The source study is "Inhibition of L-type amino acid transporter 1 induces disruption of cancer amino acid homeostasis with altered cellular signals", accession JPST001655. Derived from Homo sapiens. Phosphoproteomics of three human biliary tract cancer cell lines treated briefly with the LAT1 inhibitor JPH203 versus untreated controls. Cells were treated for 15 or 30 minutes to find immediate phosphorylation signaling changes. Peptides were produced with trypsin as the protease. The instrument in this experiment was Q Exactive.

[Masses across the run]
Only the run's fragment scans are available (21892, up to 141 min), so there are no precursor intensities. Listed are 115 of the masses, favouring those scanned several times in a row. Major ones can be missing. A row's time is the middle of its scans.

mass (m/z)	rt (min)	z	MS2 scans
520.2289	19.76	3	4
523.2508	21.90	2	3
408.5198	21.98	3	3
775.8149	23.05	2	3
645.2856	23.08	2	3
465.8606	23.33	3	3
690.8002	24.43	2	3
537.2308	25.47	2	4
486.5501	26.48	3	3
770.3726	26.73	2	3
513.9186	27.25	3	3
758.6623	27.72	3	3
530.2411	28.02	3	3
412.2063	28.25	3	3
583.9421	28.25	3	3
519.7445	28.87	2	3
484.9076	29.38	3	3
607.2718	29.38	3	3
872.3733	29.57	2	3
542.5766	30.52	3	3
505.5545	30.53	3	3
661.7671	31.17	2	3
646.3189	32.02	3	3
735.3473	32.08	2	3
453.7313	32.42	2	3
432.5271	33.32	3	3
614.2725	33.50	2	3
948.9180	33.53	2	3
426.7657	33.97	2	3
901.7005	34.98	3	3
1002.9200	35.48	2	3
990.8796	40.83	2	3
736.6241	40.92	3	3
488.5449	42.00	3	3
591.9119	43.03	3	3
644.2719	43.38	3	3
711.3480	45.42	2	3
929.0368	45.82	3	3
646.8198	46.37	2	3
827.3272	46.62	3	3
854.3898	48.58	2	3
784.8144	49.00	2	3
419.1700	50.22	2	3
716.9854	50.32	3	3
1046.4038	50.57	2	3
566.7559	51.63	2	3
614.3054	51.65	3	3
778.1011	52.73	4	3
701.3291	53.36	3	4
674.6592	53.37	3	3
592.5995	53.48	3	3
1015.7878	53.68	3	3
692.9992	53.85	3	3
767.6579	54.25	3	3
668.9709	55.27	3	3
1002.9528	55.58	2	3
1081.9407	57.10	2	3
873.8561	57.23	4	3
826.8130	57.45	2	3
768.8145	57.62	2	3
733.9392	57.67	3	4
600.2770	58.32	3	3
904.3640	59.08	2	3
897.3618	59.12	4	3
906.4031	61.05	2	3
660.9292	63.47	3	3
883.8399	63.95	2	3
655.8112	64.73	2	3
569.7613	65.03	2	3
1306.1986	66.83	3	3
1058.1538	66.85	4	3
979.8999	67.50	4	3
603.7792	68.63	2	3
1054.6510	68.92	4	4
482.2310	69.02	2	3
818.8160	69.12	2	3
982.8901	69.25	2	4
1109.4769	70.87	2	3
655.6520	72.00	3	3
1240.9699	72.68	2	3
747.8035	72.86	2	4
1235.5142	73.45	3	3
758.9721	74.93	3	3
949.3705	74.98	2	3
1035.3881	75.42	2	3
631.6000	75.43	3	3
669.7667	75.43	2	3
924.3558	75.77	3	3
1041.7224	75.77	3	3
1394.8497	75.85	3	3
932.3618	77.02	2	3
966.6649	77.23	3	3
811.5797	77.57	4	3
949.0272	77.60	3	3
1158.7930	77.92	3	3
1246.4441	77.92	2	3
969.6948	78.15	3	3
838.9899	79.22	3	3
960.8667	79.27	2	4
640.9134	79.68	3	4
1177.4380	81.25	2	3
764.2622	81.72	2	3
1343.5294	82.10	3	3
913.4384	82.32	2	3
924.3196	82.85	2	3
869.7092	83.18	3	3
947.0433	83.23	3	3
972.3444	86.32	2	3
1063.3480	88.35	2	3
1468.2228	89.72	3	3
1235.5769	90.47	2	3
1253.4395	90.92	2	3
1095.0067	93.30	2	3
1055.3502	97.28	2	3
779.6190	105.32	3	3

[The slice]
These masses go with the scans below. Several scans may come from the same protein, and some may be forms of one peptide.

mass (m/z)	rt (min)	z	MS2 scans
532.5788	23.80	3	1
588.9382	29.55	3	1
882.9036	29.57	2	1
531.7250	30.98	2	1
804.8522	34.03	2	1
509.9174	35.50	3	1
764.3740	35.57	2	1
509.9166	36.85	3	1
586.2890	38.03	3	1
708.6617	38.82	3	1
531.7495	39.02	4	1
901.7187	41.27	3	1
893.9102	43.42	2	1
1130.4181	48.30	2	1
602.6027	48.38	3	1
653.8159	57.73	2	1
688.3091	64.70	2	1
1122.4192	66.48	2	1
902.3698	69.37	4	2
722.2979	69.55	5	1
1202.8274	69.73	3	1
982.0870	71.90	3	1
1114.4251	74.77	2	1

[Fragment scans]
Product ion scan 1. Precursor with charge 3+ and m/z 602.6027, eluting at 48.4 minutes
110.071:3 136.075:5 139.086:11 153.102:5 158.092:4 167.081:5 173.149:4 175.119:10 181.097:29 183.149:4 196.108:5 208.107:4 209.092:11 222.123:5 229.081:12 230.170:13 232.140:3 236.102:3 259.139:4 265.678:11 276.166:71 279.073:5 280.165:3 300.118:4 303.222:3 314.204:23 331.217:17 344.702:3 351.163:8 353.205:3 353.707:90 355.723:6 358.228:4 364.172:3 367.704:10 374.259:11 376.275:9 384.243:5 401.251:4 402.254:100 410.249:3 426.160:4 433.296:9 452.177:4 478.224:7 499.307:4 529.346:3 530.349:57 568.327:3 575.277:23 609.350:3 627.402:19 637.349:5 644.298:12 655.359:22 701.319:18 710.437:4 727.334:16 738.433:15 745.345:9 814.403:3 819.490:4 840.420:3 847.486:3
Possible peptides:
- (+229.16)-TAPSS(+79.97)PLTS(+79.97)PSDTR (leaning, 70%)
- (+229.16)-TAPS(+79.97)SPLTS(+79.97)PSDTR (doubtful, 25%)
The peaks do not settle the modification site.
Source protein: Testis-expressed protein 2 (TEX2, Q8IWB9)
Assignments for the leading candidate:
175.119	y1
276.166	y2
478.224	y4
575.277	y5
331.217	b1
402.254	b2
499.307	b3
158.092	y1-NH3
259.139	y2-NH3
644.298	y6-H3PO4
745.345	y7-H3PO4
384.243	b2-H2O
568.327	b4-H2O
655.359	b5-H3PO4
303.222	a1
374.259	a2
300.118	internal PSD
230.170	cleaved tag

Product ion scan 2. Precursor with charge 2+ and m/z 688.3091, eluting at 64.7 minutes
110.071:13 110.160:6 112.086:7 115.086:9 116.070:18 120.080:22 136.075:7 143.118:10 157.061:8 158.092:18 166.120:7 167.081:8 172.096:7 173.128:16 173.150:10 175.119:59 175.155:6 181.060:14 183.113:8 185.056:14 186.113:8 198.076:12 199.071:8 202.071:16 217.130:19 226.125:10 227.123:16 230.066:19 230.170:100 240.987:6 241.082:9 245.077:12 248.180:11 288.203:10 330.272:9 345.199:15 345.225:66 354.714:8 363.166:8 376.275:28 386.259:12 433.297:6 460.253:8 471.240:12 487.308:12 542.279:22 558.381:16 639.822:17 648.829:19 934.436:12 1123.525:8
Possible peptides:
- (+229.16)-DGS(+79.97)AFEDGLR (confident, 99%)
Source protein: Double-stranded RNA-specific adenosine deaminase (ADAR, P55265)
Assignments:
175.119	y1
288.203	y2
345.225	y3
460.253	y4
345.199	b1
158.092	y1-NH3
471.240	b3-H3PO4
542.279	b4-H3PO4
112.086	imm. R-NH3
120.080	imm. F
230.170	cleaved tag

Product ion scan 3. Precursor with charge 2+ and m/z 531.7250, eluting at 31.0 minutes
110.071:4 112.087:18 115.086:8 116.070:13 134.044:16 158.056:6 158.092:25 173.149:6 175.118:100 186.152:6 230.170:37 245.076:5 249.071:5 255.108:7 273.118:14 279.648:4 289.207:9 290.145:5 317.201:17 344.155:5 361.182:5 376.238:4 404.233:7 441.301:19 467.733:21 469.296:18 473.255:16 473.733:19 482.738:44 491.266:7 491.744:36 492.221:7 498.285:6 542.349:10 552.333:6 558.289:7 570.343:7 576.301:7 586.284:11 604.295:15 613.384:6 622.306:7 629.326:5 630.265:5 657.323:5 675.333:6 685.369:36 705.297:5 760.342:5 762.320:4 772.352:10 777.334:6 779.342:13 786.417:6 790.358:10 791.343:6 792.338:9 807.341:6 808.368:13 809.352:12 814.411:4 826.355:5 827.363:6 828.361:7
Possible peptides:
- (+229.16)-SSS(+79.97)MADR (fairly confident, 85%)
Source protein: BAG family molecular chaperone regulator 2 (BAG2, O95816)
Assignments:
175.118	y1
290.145	y2
361.182	y3
492.221	y4
317.201	b1
404.233	b2
158.092	y1-NH3
273.118	y2-NH3
344.155	y3-NH3
473.255	b3-H3PO4
604.295	b4-H3PO4
675.333	b5-H3PO4
790.358	b6-H3PO4
289.207	a1
376.238	a2
482.738	prec-H3PO4 2+
112.087	imm. R-NH3
230.170	cleaved tag

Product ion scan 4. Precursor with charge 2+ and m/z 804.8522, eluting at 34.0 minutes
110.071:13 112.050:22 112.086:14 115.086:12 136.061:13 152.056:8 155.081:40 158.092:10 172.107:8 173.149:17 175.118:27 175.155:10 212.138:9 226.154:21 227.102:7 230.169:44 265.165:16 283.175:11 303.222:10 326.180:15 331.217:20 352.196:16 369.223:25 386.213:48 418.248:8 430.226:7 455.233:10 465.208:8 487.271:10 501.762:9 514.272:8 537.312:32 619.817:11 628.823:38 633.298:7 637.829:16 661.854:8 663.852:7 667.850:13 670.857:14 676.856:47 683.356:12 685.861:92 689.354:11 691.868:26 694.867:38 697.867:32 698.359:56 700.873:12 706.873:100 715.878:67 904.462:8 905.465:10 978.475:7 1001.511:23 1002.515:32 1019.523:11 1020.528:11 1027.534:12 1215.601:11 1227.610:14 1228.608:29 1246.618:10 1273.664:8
Possible peptides:
- (+229.16)-TSS(+79.97)SERVS(+79.97)PGGR (tentative, 50%)
- (+229.16)-TSSS(+79.97)ERVS(+79.97)PGGR (doubtful, 35%)
The peaks do not settle the modification site.
Source protein: Echinoderm microtubule-associated protein-like 1 (EML1, O00423)
Assignments for the leading candidate:
175.118	y1
386.213	y4
331.217	b1
418.248	b2
158.092	y1-NH3
455.233	y5-H3PO4
487.271	b3-H3PO4
430.226	b6-H3PO4 2+
303.222	a1
112.086	imm. R-NH3
230.169	cleaved tag

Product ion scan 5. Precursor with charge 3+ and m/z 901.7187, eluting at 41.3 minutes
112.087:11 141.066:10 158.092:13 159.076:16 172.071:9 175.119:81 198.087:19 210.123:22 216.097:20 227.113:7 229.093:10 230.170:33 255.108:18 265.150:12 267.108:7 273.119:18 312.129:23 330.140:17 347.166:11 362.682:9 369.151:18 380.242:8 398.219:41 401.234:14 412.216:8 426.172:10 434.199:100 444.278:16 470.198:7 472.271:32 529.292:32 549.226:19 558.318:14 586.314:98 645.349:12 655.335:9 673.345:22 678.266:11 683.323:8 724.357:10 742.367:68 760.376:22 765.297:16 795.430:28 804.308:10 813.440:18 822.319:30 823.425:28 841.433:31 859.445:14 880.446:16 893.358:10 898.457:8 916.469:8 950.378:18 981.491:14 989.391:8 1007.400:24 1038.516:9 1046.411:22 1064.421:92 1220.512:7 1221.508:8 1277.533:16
Possible peptides:
- (+229.16)-GGGAGGSSVGT(+79.97)GGGGTGGVGGGAGSEDSGDR (leaning, 80%)
- (+229.16)-GGGAGGSSVGTGGGGT(+79.97)GGVGGGAGSEDSGDR (doubtful, 20%)
The peaks do not settle the modification site.
Source protein: E3 ubiquitin-protein ligase RING1 (RING1, Q06587)
Assignments for the leading candidate:
175.119	y1
347.166	y3
434.199	y4
549.226	y5
678.266	y6
765.297	y7
822.319	y8
893.358	y9
950.378	y10
1007.400	y11
1064.421	y12
1220.512	y14
1277.533	y15
401.234	b3
472.271	b4
529.292	b5
586.314	b6
673.345	b7
760.376	b8
859.445	b9
916.469	b10
158.092	y1-NH3
273.119	y2-NH3
330.140	y3-NH3
804.308	y8-H2O
989.391	y11-H2O
1046.411	y12-H2O
655.335	b7-H2O
742.367	b8-H2O
841.433	b9-H2O
898.457	b10-H2O
444.278	a4
558.318	a6
645.349	a7
141.066	internal GT-H2O
159.076	internal GT
172.071	internal GGG
198.087	internal GGT-H2O
216.097	internal GGT
229.093	internal GGGG
112.087	imm. R-NH3
230.170	cleaved tag
1221.508	y14 isotope

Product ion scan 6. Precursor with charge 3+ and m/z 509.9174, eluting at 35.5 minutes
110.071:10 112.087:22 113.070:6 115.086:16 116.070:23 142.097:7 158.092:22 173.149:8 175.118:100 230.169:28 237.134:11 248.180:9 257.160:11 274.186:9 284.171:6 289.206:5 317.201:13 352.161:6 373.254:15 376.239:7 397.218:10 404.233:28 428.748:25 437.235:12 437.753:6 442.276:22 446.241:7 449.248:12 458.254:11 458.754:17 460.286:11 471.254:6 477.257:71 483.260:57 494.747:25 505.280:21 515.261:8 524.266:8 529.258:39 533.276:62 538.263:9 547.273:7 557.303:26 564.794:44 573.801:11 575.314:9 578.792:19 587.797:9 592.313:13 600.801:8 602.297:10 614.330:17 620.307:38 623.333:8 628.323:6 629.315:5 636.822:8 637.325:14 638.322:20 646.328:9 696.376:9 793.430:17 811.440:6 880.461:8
Possible peptides:
- (+229.16)-SSESPRDS(+79.97)VVR (confident, 98%)
Source protein: Hyccin 2 (HYCC2, Q8IXS8)
Assignments:
175.118	y1
274.186	y2
373.254	y3
317.201	b1
404.233	b2
533.276	b3
620.307	b4
437.235	b6 2+
494.747	b7 2+
158.092	y1-NH3
257.160	y2-NH3
442.276	y4-H3PO4
557.303	y5-H3PO4
449.248	y8-H3PO4 2+
515.261	b3-H2O
602.297	b4-H2O
529.258	b8-H3PO4 2+
578.792	b9-H3PO4 2+
628.323	b10-H3PO4 2+
289.206	a1
376.239	a2
505.280	a3
592.313	a4
477.257	prec-H3PO4 3+
112.087	imm. R-NH3
230.169	cleaved tag

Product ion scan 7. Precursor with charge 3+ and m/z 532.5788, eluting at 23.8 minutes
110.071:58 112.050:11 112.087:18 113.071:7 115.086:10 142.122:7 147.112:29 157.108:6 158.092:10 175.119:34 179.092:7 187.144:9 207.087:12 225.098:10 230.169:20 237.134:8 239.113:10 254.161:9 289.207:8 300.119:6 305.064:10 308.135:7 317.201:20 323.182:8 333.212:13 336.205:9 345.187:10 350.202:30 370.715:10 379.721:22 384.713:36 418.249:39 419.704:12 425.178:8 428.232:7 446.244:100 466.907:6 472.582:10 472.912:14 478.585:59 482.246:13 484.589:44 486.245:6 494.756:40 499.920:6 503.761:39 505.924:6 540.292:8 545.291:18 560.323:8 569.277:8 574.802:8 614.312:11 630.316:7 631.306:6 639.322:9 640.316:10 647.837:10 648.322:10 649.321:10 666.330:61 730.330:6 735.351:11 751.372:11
Possible peptides:
- (+229.16)-SEPRS(+79.97)PSHSM(+15.99)R (confident, 98%)
Source protein: Histone-lysine N-methyltransferase 2A (KMT2A, Q03164)
Assignments:
175.119	y1
730.330	y6
317.201	b1
446.244	b2
350.202	b4 2+
157.108	y1-H2O
158.092	y1-NH3
345.187	y3-CH4SO
482.246	y4-CH4SO
569.277	y5-CH4SO
308.135	y5-H2O 2+
666.330	y6-CH4SO
428.232	b2-H2O
384.713	b5-H3PO4 2+
289.207	a1
418.249	a2
499.920	prec-H3PO4 3+
110.071	imm. H
112.087	imm. R-NH3
230.169	cleaved tag

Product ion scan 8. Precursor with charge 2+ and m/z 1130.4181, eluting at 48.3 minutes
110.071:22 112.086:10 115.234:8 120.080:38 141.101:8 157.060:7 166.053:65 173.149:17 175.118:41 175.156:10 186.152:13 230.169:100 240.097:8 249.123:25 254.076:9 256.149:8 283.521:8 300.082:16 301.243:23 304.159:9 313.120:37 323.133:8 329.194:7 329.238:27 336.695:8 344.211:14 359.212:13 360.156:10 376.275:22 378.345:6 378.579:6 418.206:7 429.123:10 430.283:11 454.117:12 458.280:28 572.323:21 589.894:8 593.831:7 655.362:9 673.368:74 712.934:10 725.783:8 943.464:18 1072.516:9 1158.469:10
Possible peptides:
- (+229.16)-VENM(+15.99)SSNQDGNDS(+79.97)DEFM(+15.99) (tentative, 50%)
- (+229.16)-VENM(+15.99)SS(+79.97)NQDGNDSDEFM(+15.99) (doubtful, 20%)
- (+229.16)-VENM(+15.99)S(+79.97)SNQDGNDSDEFM(+15.99) (doubtful, 15%)
The peaks do not settle the modification site.
Source protein: Coiled-coil domain-containing protein 25 (CCDC25, Q86WR0)
Assignments for the leading candidate:
166.053	y1
313.120	y2
329.238	b1
458.280	b2
572.323	b3
249.123	y2-CH4SO
655.362	b4-CH4SO
943.464	b7-CH4SO
301.243	a1
430.283	a2
120.080	imm. F
230.169	cleaved tag

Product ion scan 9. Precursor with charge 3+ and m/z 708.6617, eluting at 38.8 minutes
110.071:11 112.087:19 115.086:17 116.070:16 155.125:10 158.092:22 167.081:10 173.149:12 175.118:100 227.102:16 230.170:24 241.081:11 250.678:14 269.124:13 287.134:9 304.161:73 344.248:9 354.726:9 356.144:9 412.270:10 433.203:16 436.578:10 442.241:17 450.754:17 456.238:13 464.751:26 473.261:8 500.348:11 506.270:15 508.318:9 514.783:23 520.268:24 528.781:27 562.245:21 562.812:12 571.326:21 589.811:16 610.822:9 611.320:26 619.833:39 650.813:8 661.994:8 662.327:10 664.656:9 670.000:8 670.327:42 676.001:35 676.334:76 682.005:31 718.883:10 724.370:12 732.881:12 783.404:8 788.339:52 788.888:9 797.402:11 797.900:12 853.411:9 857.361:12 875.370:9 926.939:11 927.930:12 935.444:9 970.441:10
Possible peptides:
- (+229.16)-RRPC(+57.02)EQIS(+79.97)PEEEER (confident, 99%)
Source protein: Fos-related antigen 1 (FOSL1, P15407)
Assignments:
175.118	y1
304.161	y2
433.203	y3
562.245	y4
788.339	y6
464.751	b5 2+
528.781	b6 2+
158.092	y1-NH3
287.134	y2-NH3
857.361	y7-H3PO4
970.441	y8-H3PO4
456.238	b5-NH3 2+
520.268	b6-NH3 2+
619.833	b8-H3PO4 2+
732.881	b10-H3PO4 2+
797.402	b11-H3PO4 2+
676.001	prec-H3PO4 3+
227.102	internal PE
356.144	internal PEE
112.087	imm. R-NH3
230.170	cleaved tag
676.334	prec-H3PO4 3+ isotope
797.900	b11-H3PO4 2+ isotope

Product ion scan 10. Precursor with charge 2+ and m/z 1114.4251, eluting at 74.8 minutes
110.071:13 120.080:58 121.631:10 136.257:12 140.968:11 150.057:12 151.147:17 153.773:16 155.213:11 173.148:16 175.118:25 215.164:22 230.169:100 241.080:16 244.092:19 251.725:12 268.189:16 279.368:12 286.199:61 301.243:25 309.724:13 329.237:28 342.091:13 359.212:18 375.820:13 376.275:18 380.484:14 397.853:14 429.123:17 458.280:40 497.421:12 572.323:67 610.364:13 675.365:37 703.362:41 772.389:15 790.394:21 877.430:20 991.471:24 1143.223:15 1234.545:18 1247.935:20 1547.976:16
Possible peptides:
- (+229.16)-VENMSSNQDGNDS(+79.97)DEFM (confident, 99%)
Source protein: Coiled-coil domain-containing protein 25 (CCDC25, Q86WR0)
Assignments:
150.057	y1
329.237	b1
458.280	b2
572.323	b3
703.362	b4
790.394	b5
877.430	b6
991.471	b7
1234.545	b9
772.389	b5-H2O
301.243	a1
675.365	a4
120.080	imm. F
230.169	cleaved tag

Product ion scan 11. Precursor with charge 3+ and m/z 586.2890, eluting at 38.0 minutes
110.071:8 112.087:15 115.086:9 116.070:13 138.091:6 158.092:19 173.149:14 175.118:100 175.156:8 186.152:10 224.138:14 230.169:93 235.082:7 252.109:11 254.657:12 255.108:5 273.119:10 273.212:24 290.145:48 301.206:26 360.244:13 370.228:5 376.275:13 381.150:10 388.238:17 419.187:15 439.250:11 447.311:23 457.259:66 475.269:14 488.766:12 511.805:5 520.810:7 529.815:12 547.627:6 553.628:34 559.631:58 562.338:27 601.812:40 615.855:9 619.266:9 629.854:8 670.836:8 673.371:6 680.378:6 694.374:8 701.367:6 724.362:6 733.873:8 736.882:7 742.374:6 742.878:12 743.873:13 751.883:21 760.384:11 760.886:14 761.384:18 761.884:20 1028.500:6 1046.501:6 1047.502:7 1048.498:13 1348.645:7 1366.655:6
Possible peptides:
- (+229.16)-ASS(+79.97)PEK(+229.16)AEEDR (confident, 98%)
Source protein: EH domain-binding protein 1-like protein 1 (EHBP1L1, Q8N3D4)
Assignments:
175.118	y1
290.145	y2
419.187	y3
619.266	y5
488.766	y6 2+
601.812	y8 2+
301.206	b1
388.238	b2
158.092	y1-NH3
273.119	y2-NH3
370.228	b2-H2O
457.259	b3-H3PO4
520.810	b6-H3PO4 2+
742.878	b10-H3PO4 2+
273.212	a1
360.244	a2
553.628	prec-H3PO4 3+
112.087	imm. R-NH3
230.169	cleaved tag

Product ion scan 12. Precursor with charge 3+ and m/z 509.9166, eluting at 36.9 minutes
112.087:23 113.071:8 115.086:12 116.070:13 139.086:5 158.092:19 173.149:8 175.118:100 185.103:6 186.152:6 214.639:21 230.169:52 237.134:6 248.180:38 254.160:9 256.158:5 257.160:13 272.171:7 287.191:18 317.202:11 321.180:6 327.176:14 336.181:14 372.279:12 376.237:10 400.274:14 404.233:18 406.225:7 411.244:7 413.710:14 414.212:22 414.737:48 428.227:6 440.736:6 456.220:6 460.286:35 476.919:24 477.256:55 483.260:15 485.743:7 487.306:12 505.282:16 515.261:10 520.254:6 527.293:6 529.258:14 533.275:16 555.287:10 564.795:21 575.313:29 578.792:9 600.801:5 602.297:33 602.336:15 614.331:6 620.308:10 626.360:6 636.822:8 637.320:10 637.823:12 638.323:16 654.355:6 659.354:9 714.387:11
The same precursor as scan 6. A modification may sit on another residue here, which would move the fragments between the two sites. The peaks in common include scan 6's b1, b2, b3 and y1.
Possible peptides:
- (+229.16)-SSES(+79.97)PRDSVVR (confident, 99%)
Source protein: Hyccin 2 (HYCC2, Q8IXS8)
Assignments:
175.118	y1
460.286	y4
575.313	y5
414.737	y7 2+
317.202	b1
404.233	b2
533.275	b3
158.092	y1-NH3
257.160	y2-NH3
714.387	y6-NH3
406.225	y7-NH3 2+
515.261	b3-H2O
602.297	b4-H3PO4
428.227	b6-H3PO4 2+
485.743	b7-H3PO4 2+
529.258	b8-H3PO4 2+
578.792	b9-H3PO4 2+
376.237	a2
505.282	a3
477.256	prec-H3PO4 3+
254.160	internal PR
456.220	internal PRDS
555.287	internal PRDSV
654.355	internal PRDSVV
112.087	imm. R-NH3
230.169	cleaved tag

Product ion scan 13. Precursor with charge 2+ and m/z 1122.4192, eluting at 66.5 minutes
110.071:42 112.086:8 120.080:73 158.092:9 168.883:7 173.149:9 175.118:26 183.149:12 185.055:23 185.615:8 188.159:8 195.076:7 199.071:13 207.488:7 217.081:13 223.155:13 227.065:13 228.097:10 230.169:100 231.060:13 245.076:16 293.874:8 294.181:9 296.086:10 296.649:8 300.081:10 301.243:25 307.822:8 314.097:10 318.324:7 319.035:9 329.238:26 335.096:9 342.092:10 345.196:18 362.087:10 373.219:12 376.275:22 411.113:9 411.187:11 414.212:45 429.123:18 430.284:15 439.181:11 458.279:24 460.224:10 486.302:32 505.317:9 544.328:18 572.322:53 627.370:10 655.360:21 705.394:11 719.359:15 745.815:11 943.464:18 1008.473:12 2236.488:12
Possible peptides:
- (+229.16)-VENM(+15.99)SSNQDGNDS(+79.97)DEFM (tentative, 45%)
- (+229.16)-VENM(+15.99)SS(+79.97)NQDGNDSDEFM (doubtful, 30%)
- (+229.16)-VENM(+15.99)S(+79.97)SNQDGNDSDEFM (doubtful, 15%)
The peaks do not settle the modification site.
Source protein: Coiled-coil domain-containing protein 25 (CCDC25, Q86WR0)
Assignments for the leading candidate:
329.238	b1
458.279	b2
572.322	b3
719.359	b4
655.360	b4-CH4SO
943.464	b7-CH4SO
301.243	a1
430.284	a2
544.328	a3
120.080	imm. F
230.169	cleaved tag

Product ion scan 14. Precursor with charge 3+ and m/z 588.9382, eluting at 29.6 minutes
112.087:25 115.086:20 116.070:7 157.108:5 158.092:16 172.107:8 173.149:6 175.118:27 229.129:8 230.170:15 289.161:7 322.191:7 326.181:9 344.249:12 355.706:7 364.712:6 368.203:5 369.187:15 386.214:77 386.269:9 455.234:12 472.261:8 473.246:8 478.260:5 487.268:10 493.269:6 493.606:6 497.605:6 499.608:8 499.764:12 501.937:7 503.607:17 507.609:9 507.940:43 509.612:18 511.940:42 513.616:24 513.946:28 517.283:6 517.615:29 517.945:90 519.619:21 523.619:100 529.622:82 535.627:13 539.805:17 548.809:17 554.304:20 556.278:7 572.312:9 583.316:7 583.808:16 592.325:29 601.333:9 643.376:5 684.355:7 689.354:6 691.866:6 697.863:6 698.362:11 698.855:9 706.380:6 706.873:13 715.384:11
Possible peptides:
- (+229.16)-RT(+79.97)SSSERVS(+79.97)PGGR (doubtful, 30%)
- (+229.16)-RTSS(+79.97)SERVS(+79.97)PGGR (doubtful, 20%)
- (+229.16)-RTS(+79.97)SSERVS(+79.97)PGGR (doubtful, 15%)
- (+229.16)-RT(+79.97)SSS(+79.97)ERVSPGGR (doubtful, 10%)
The peaks do not settle the modification site.
Source protein: Echinoderm microtubule-associated protein-like 1 (EML1, O00423), if the peptide is right
Assignments for the leading candidate:
175.118	y1
289.161	y3
386.214	y4
386.269	b1
157.108	y1-H2O
158.092	y1-NH3
368.203	y4-H2O
369.187	y4-NH3
455.234	y5-H3PO4
554.304	y6-H3PO4
355.706	y7-H3PO4 2+
643.376	b4-H3PO4
322.191	b4-H3PO4 2+
556.278	prec-H3PO4 3+
112.087	imm. R-NH3
230.170	cleaved tag

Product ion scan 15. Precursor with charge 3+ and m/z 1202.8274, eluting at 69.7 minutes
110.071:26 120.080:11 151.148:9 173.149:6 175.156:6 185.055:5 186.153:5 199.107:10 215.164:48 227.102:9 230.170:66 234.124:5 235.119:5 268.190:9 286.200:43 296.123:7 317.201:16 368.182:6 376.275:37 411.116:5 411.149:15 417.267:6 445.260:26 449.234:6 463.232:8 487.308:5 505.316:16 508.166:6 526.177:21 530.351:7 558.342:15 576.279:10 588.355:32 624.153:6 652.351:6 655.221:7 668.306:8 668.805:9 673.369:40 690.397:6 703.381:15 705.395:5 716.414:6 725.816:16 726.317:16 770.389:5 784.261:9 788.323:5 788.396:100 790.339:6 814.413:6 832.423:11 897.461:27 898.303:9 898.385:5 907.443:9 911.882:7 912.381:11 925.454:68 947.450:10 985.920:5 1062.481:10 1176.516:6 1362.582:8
Possible peptides:
- (+229.16)-SQLDDHPES(+79.97)DDEENFIDANDDEDM(+15.99)EK(+229.16) (confident, 99%)
Source protein: CCAAT/enhancer-binding protein zeta (CEBPZ, Q03701)
Assignments:
376.275	y1
505.316	y2
652.351	y3
317.201	b1
445.260	b2
558.342	b3
673.369	b4
788.396	b5
925.454	b6
463.232	b6 2+
576.279	b8 2+
487.308	y2-H2O
588.355	y3-CH4SO
703.381	y4-CH4SO
832.423	y5-CH4SO
947.450	y6-CH4SO
1062.481	y7-CH4SO
1176.516	y8-CH4SO
1362.582	y10-CH4SO
770.389	b5-H2O
907.443	b6-H2O
668.306	b10-H3PO4 2+
725.816	b11-H3PO4 2+
790.339	b12-H3PO4 2+
911.882	b14-H3PO4 2+
417.267	a2
530.351	a3
897.461	a6
199.107	internal PE-CO
227.102	internal PE
235.119	internal HP
624.153	internal PES(+79.97)DD
110.071	imm. H
120.080	imm. F
230.170	cleaved tag
668.805	b10-H3PO4 2+ isotope
726.317	b11-H3PO4 2+ isotope
912.381	b14-H3PO4 2+ isotope

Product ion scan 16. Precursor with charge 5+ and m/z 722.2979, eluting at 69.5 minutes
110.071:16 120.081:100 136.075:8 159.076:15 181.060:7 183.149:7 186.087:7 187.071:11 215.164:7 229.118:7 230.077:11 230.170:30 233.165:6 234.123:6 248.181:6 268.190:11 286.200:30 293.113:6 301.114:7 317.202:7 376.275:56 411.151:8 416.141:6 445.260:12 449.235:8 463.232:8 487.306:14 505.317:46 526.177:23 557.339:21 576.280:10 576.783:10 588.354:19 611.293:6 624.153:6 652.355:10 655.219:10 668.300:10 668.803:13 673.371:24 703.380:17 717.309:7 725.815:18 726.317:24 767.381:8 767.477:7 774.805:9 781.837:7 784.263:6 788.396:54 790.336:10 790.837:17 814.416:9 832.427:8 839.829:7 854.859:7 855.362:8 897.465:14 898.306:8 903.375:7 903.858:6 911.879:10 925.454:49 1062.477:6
Possible peptides:
- (+229.16)-SQLDDHPES(+79.97)DDEENFIDANDDEDM(+15.99)EK(+229.16) picked at isotope +1 (fairly confident, 85%)
- (+229.16)-SQLDDHPES(+79.97)DDEENFIDAN(+0.98)DDEDM(+15.99)EK(+229.16) (doubtful, 15%)
Either deamidation, or the instrument picked a heavier isotope.
Source protein: CCAAT/enhancer-binding protein zeta (CEBPZ, Q03701)
Assignments for the leading candidate:
376.275	y1
505.317	y2
652.355	y3
767.381	y4
317.202	b1
445.260	b2
673.371	b4
788.396	b5
925.454	b6
463.232	b6 2+
576.280	b8 2+
774.805	b11 2+
487.306	y2-H2O
588.354	y3-CH4SO
703.380	y4-CH4SO
832.427	y5-CH4SO
1062.477	y7-CH4SO
668.300	b10-H3PO4 2+
725.815	b11-H3PO4 2+
790.336	b12-H3PO4 2+
854.859	b13-H3PO4 2+
911.879	b14-H3PO4 2+
897.465	a6
159.076	internal DA-CO
186.087	internal AN
187.071	internal DA
229.118	internal LD
230.077	internal ND
301.114	internal DAN
416.141	internal DAND
624.153	internal PES(+79.97)DD
110.071	imm. H
120.081	imm. F
230.170	cleaved tag
576.783	b8 2+ isotope
668.803	b10-H3PO4 2+ isotope
726.317	b11-H3PO4 2+ isotope
790.837	b12-H3PO4 2+ isotope
855.362	b13-H3PO4 2+ isotope

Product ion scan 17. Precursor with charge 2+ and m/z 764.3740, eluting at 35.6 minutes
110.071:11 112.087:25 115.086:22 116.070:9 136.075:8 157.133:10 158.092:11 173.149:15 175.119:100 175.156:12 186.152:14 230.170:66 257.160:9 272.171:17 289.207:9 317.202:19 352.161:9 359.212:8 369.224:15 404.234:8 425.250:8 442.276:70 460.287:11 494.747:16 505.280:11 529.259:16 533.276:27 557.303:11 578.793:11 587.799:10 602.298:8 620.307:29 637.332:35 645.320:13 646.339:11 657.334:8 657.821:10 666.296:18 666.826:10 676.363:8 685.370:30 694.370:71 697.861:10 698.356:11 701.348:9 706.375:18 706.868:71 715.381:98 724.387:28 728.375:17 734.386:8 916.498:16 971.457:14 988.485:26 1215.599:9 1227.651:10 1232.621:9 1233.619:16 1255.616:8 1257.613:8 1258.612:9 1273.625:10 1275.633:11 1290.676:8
Same neutral mass as scan 6, in a different charge state and at about the same time. Recurring here: that scan's b1, b2, b3, b4, b7 2+ and y1.
Possible peptides:
- (+229.16)-SSESPRDS(+79.97)VVR (confident, 99%)
Source protein: Hyccin 2 (HYCC2, Q8IXS8)
Assignments:
175.119	y1
317.202	b1
404.234	b2
533.276	b3
620.307	b4
988.485	b7
494.747	b7 2+
158.092	y1-NH3
257.160	y2-NH3
442.276	y4-H3PO4
557.303	y5-H3PO4
602.298	b4-H2O
971.457	b7-NH3
529.259	b8-H3PO4 2+
578.793	b9-H3PO4 2+
289.207	a1
505.280	a3
715.381	prec-H3PO4 2+
112.087	imm. R-NH3
230.170	cleaved tag

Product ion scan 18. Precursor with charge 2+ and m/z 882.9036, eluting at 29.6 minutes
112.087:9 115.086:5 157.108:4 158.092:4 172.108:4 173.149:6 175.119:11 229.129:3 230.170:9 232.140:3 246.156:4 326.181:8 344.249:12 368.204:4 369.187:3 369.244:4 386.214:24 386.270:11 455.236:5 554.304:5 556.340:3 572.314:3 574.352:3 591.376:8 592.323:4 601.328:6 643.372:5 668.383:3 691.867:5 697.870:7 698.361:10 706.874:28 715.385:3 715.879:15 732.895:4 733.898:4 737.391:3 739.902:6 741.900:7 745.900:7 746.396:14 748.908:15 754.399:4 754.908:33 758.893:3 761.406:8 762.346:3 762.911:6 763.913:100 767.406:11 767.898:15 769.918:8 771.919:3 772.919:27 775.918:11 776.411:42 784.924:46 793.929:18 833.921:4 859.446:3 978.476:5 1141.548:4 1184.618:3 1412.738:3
Possible peptides:
- (+229.16)-RTSS(+79.97)SERVS(+79.97)PGGR (tentative, 45%)
- (+229.16)-RTSSS(+79.97)ERVS(+79.97)PGGR (doubtful, 35%)
The peaks do not settle the modification site.
Source protein: Echinoderm microtubule-associated protein-like 1 (EML1, O00423), if the peptide is right
Assignments for the leading candidate:
175.119	y1
232.140	y2
386.214	y4
386.270	b1
574.352	b3
157.108	y1-H2O
158.092	y1-NH3
368.204	y4-H2O
369.187	y4-NH3
455.236	y5-H3PO4
554.304	y6-H3PO4
556.340	b3-H2O
643.372	b4-H3PO4
859.446	b6-H3PO4
112.087	imm. R-NH3
230.170	cleaved tag

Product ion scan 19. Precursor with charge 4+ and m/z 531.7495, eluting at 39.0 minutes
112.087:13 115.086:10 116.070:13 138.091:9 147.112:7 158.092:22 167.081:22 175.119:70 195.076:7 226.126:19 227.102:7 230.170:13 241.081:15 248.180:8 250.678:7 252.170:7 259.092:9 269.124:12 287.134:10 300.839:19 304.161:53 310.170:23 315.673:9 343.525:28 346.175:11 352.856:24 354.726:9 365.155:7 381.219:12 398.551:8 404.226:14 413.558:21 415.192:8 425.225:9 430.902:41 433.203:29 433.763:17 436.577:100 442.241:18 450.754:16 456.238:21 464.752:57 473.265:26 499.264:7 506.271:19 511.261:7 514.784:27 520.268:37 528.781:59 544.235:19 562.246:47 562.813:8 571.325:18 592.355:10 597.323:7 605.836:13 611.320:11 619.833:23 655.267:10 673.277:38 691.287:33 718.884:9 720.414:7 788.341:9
The same neutral mass as scan 9, in a different charge state and at about the same time. Recurring here: scan 9's b5 2+, b6 2+, y1, y2, y3, y4 and y6.
Possible peptides:
- (+229.16)-RRPC(+57.02)EQIS(+79.97)PEEEER (confident, 99%)
Source protein: Fos-related antigen 1 (FOSL1, P15407)
Assignments:
175.119	y1
304.161	y2
433.203	y3
562.246	y4
691.287	y5
788.341	y6
464.752	b5 2+
310.170	b5 3+
528.781	b6 2+
352.856	b6 3+
158.092	y1-NH3
287.134	y2-NH3
415.192	y3-H2O
544.235	y4-H2O
673.277	y5-H2O
456.238	b5-NH3 2+
520.268	b6-NH3 2+
619.833	b8-H3PO4 2+
227.102	internal PE
241.081	internal EE-H2O
259.092	internal EE
112.087	imm. R-NH3
230.170	cleaved tag

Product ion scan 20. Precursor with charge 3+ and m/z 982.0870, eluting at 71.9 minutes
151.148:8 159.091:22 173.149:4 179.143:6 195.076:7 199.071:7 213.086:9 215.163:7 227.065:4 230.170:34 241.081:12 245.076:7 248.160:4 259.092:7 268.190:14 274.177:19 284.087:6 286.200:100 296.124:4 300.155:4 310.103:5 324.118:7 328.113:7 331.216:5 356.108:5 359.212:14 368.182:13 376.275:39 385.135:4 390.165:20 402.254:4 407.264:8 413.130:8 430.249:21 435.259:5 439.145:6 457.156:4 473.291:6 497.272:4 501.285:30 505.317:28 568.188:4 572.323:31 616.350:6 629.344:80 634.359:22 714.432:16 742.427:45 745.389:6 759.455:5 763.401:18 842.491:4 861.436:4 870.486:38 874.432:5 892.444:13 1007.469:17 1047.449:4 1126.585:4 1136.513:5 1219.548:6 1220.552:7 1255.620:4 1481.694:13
Possible peptides:
- (+229.16)-S(+79.97)T(+79.97)EDQEENEEDK(+229.16)EEEEK(+229.16) (fairly confident, 85%)
Source protein: Coiled-coil domain-containing protein 136 (CCDC136, Q96JN2)
Assignments:
376.275	y1
505.317	y2
634.359	y3
763.401	y4
892.444	y5
616.350	y3-H2O
745.389	y4-H2O
874.432	y5-H2O
230.170	cleaved tag

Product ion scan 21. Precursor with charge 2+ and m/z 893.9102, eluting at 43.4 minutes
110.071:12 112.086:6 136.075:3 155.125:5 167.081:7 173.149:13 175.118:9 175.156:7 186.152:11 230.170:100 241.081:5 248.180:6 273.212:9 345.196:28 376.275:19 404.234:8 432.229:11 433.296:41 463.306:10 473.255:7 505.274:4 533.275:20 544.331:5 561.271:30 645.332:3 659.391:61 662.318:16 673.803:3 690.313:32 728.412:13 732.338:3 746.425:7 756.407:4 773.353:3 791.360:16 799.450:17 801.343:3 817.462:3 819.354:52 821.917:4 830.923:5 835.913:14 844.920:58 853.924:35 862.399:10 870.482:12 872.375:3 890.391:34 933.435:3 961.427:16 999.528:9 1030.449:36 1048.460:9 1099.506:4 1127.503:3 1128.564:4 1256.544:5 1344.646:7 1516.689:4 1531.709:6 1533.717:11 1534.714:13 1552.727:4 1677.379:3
Possible peptides:
- (+229.16)-DSEEEAAS(+79.97)PEGK(+229.16) (confident, 99%)
Source protein: Fanconi anemia group E protein (FANCE, Q9HB96)
Assignments:
376.275	y1
433.296	y2
659.391	y4
345.196	b1
432.229	b2
561.271	b3
690.313	b4
819.354	b5
890.391	b6
961.427	b7
544.331	y3-H2O
728.412	y5-H3PO4
799.450	y6-H3PO4
870.482	y7-H3PO4
999.528	y8-H3PO4
1128.564	y9-H3PO4
1344.646	y11-H3PO4
801.343	b5-H2O
872.375	b6-H2O
1030.449	b8-H3PO4
1127.503	b9-H3PO4
1256.544	b10-H3PO4
404.234	a2
533.275	a3
662.318	a4
791.360	a5
862.399	a6
933.435	a7
844.920	prec-H3PO4 2+
230.170	cleaved tag

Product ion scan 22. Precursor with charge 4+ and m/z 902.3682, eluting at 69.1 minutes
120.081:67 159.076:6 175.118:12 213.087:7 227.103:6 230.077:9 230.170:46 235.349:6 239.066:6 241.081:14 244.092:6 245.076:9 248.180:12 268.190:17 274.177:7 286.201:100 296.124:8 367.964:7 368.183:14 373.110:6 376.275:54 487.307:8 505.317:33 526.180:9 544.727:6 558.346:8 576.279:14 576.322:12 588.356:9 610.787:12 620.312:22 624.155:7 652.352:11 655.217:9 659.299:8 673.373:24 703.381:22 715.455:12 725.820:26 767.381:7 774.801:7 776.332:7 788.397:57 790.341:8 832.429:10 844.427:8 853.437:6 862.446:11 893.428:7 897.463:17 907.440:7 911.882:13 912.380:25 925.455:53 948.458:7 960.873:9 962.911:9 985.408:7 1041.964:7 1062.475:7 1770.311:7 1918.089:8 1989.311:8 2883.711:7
The same neutral mass as scan 15, in a different charge state. Recurring here: that scan's b3, b4, b5, b6, b8 2+, y1, y2 and y3.
Possible peptides:
- (+229.16)-SQLDDHPES(+79.97)DDEENFIDANDDEDM(+15.99)EK(+229.16) (confident, 99%)
Source protein: CCAAT/enhancer-binding protein zeta (CEBPZ, Q03701)
Assignments:
376.275	y1
505.317	y2
652.352	y3
767.381	y4
558.346	b3
673.373	b4
788.397	b5
925.455	b6
576.279	b8 2+
774.801	b11 2+
960.873	b14 2+
487.307	y2-H2O
588.356	y3-CH4SO
703.381	y4-CH4SO
832.429	y5-CH4SO
1062.475	y7-CH4SO
907.440	b6-H2O
610.787	b9-H3PO4 2+
725.820	b11-H3PO4 2+
790.341	b12-H3PO4 2+
911.882	b14-H3PO4 2+
985.408	b15-H3PO4 2+
1041.964	b16-H3PO4 2+
897.463	a6
227.103	internal PE
230.077	internal ND
244.092	internal EN
245.076	internal DE
624.155	internal PES(+79.97)DD
120.081	imm. F
230.170	cleaved tag
912.380	b14-H3PO4 2+ isotope

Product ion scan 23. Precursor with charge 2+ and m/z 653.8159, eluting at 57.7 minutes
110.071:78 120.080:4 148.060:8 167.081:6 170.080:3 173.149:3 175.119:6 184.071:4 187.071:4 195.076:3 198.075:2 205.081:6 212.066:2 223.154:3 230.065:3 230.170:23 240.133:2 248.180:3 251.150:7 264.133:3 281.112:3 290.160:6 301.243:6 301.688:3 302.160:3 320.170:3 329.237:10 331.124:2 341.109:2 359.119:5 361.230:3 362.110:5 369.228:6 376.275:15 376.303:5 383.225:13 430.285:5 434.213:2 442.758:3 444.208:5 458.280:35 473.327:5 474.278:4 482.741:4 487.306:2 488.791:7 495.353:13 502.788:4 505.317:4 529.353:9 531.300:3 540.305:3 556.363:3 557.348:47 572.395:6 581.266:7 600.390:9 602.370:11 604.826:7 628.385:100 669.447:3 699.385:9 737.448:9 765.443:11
Possible peptides:
- (+229.16)-VEVAHIS(+79.97)GGE (confident, 99%)
Source protein: Zinc finger and BTB domain-containing protein 11 (ZBTB11, O95625)
Assignments:
148.060	y1
205.081	y2
329.237	b1
458.280	b2
557.348	b3
628.385	b4
765.443	b5
383.225	b5 2+
187.071	y2-H2O
331.124	y4-H3PO4
444.208	y5-H3PO4
581.266	y6-H3PO4
474.278	b7-H3PO4 2+
502.788	b8-H3PO4 2+
531.300	b9-H3PO4 2+
301.243	a1
430.285	a2
529.353	a3
600.390	a4
737.448	a5
604.826	prec-H3PO4 2+
223.154	internal HI-CO
251.150	internal HI
110.071	imm. H
230.170	cleaved tag

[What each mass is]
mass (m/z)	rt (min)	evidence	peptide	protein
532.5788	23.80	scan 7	(+229.16)-SEPRS(+79.97)PSHSM(+15.99)R	KMT2A
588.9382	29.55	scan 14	(+229.16)-RT(+79.97)SSSERVS(+79.97)PGGR (only a guess)	EML1, if the peptide is right
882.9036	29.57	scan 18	(+229.16)-RTSS(+79.97)SERVS(+79.97)PGGR (only a guess)	EML1, if the peptide is right
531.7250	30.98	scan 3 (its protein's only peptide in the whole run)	(+229.16)-SSS(+79.97)MADR	BAG2 (rests on one peptide)
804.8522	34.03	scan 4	(+229.16)-TSS(+79.97)SERVS(+79.97)PGGR (site uncertain)	EML1
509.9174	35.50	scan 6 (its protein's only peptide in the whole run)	(+229.16)-SSESPRDS(+79.97)VVR	HYCC2 (rests on one peptide)
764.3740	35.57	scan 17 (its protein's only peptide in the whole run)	(+229.16)-SSESPRDS(+79.97)VVR	HYCC2 (rests on one peptide)
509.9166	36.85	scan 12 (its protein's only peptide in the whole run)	(+229.16)-SSES(+79.97)PRDSVVR	HYCC2 (rests on one peptide)
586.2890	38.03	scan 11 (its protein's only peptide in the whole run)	(+229.16)-ASS(+79.97)PEK(+229.16)AEEDR	EHBP1L1 (rests on one peptide)
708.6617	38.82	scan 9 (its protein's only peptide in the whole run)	(+229.16)-RRPC(+57.02)EQIS(+79.97)PEEEER	FOSL1 (rests on one peptide)
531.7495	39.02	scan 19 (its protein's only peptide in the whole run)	(+229.16)-RRPC(+57.02)EQIS(+79.97)PEEEER	FOSL1 (rests on one peptide)
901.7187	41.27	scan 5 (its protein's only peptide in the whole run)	(+229.16)-GGGAGGSSVGT(+79.97)GGGGTGGVGGGAGSEDSGDR (site uncertain)	RING1 (rests on one peptide)
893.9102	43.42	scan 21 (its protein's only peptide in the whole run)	(+229.16)-DSEEEAAS(+79.97)PEGK(+229.16)	FANCE (rests on one peptide)
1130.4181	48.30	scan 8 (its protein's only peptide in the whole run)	(+229.16)-VENM(+15.99)SSNQDGNDS(+79.97)DEFM(+15.99) (site uncertain)	CCDC25 (rests on one peptide)
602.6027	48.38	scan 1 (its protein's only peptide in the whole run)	(+229.16)-TAPSS(+79.97)PLTS(+79.97)PSDTR (site uncertain)	TEX2 (rests on one peptide)
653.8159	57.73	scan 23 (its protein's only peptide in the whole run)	(+229.16)-VEVAHIS(+79.97)GGE	ZBTB11 (rests on one peptide)
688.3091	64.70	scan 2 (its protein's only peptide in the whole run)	(+229.16)-DGS(+79.97)AFEDGLR	ADAR (rests on one peptide)
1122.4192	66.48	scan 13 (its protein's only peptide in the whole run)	(+229.16)-VENM(+15.99)SSNQDGNDS(+79.97)DEFM (site uncertain)	CCDC25 (rests on one peptide)
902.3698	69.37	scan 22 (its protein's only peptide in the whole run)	(+229.16)-SQLDDHPES(+79.97)DDEENFIDANDDEDM(+15.99)EK(+229.16)	CEBPZ (rests on one peptide)
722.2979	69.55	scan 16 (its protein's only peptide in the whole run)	(+229.16)-SQLDDHPES(+79.97)DDEENFIDANDDEDM(+15.99)EK(+229.16) picked at isotope +1	CEBPZ (rests on one peptide)
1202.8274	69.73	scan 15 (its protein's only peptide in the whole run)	(+229.16)-SQLDDHPES(+79.97)DDEENFIDANDDEDM(+15.99)EK(+229.16)	CEBPZ (rests on one peptide)
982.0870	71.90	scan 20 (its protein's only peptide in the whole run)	(+229.16)-S(+79.97)T(+79.97)EDQEENEEDK(+229.16)EEEEK(+229.16)	CCDC136 (rests on one peptide)
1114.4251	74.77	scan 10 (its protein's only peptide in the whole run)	(+229.16)-VENMSSNQDGNDS(+79.97)DEFM	CCDC25 (rests on one peptide)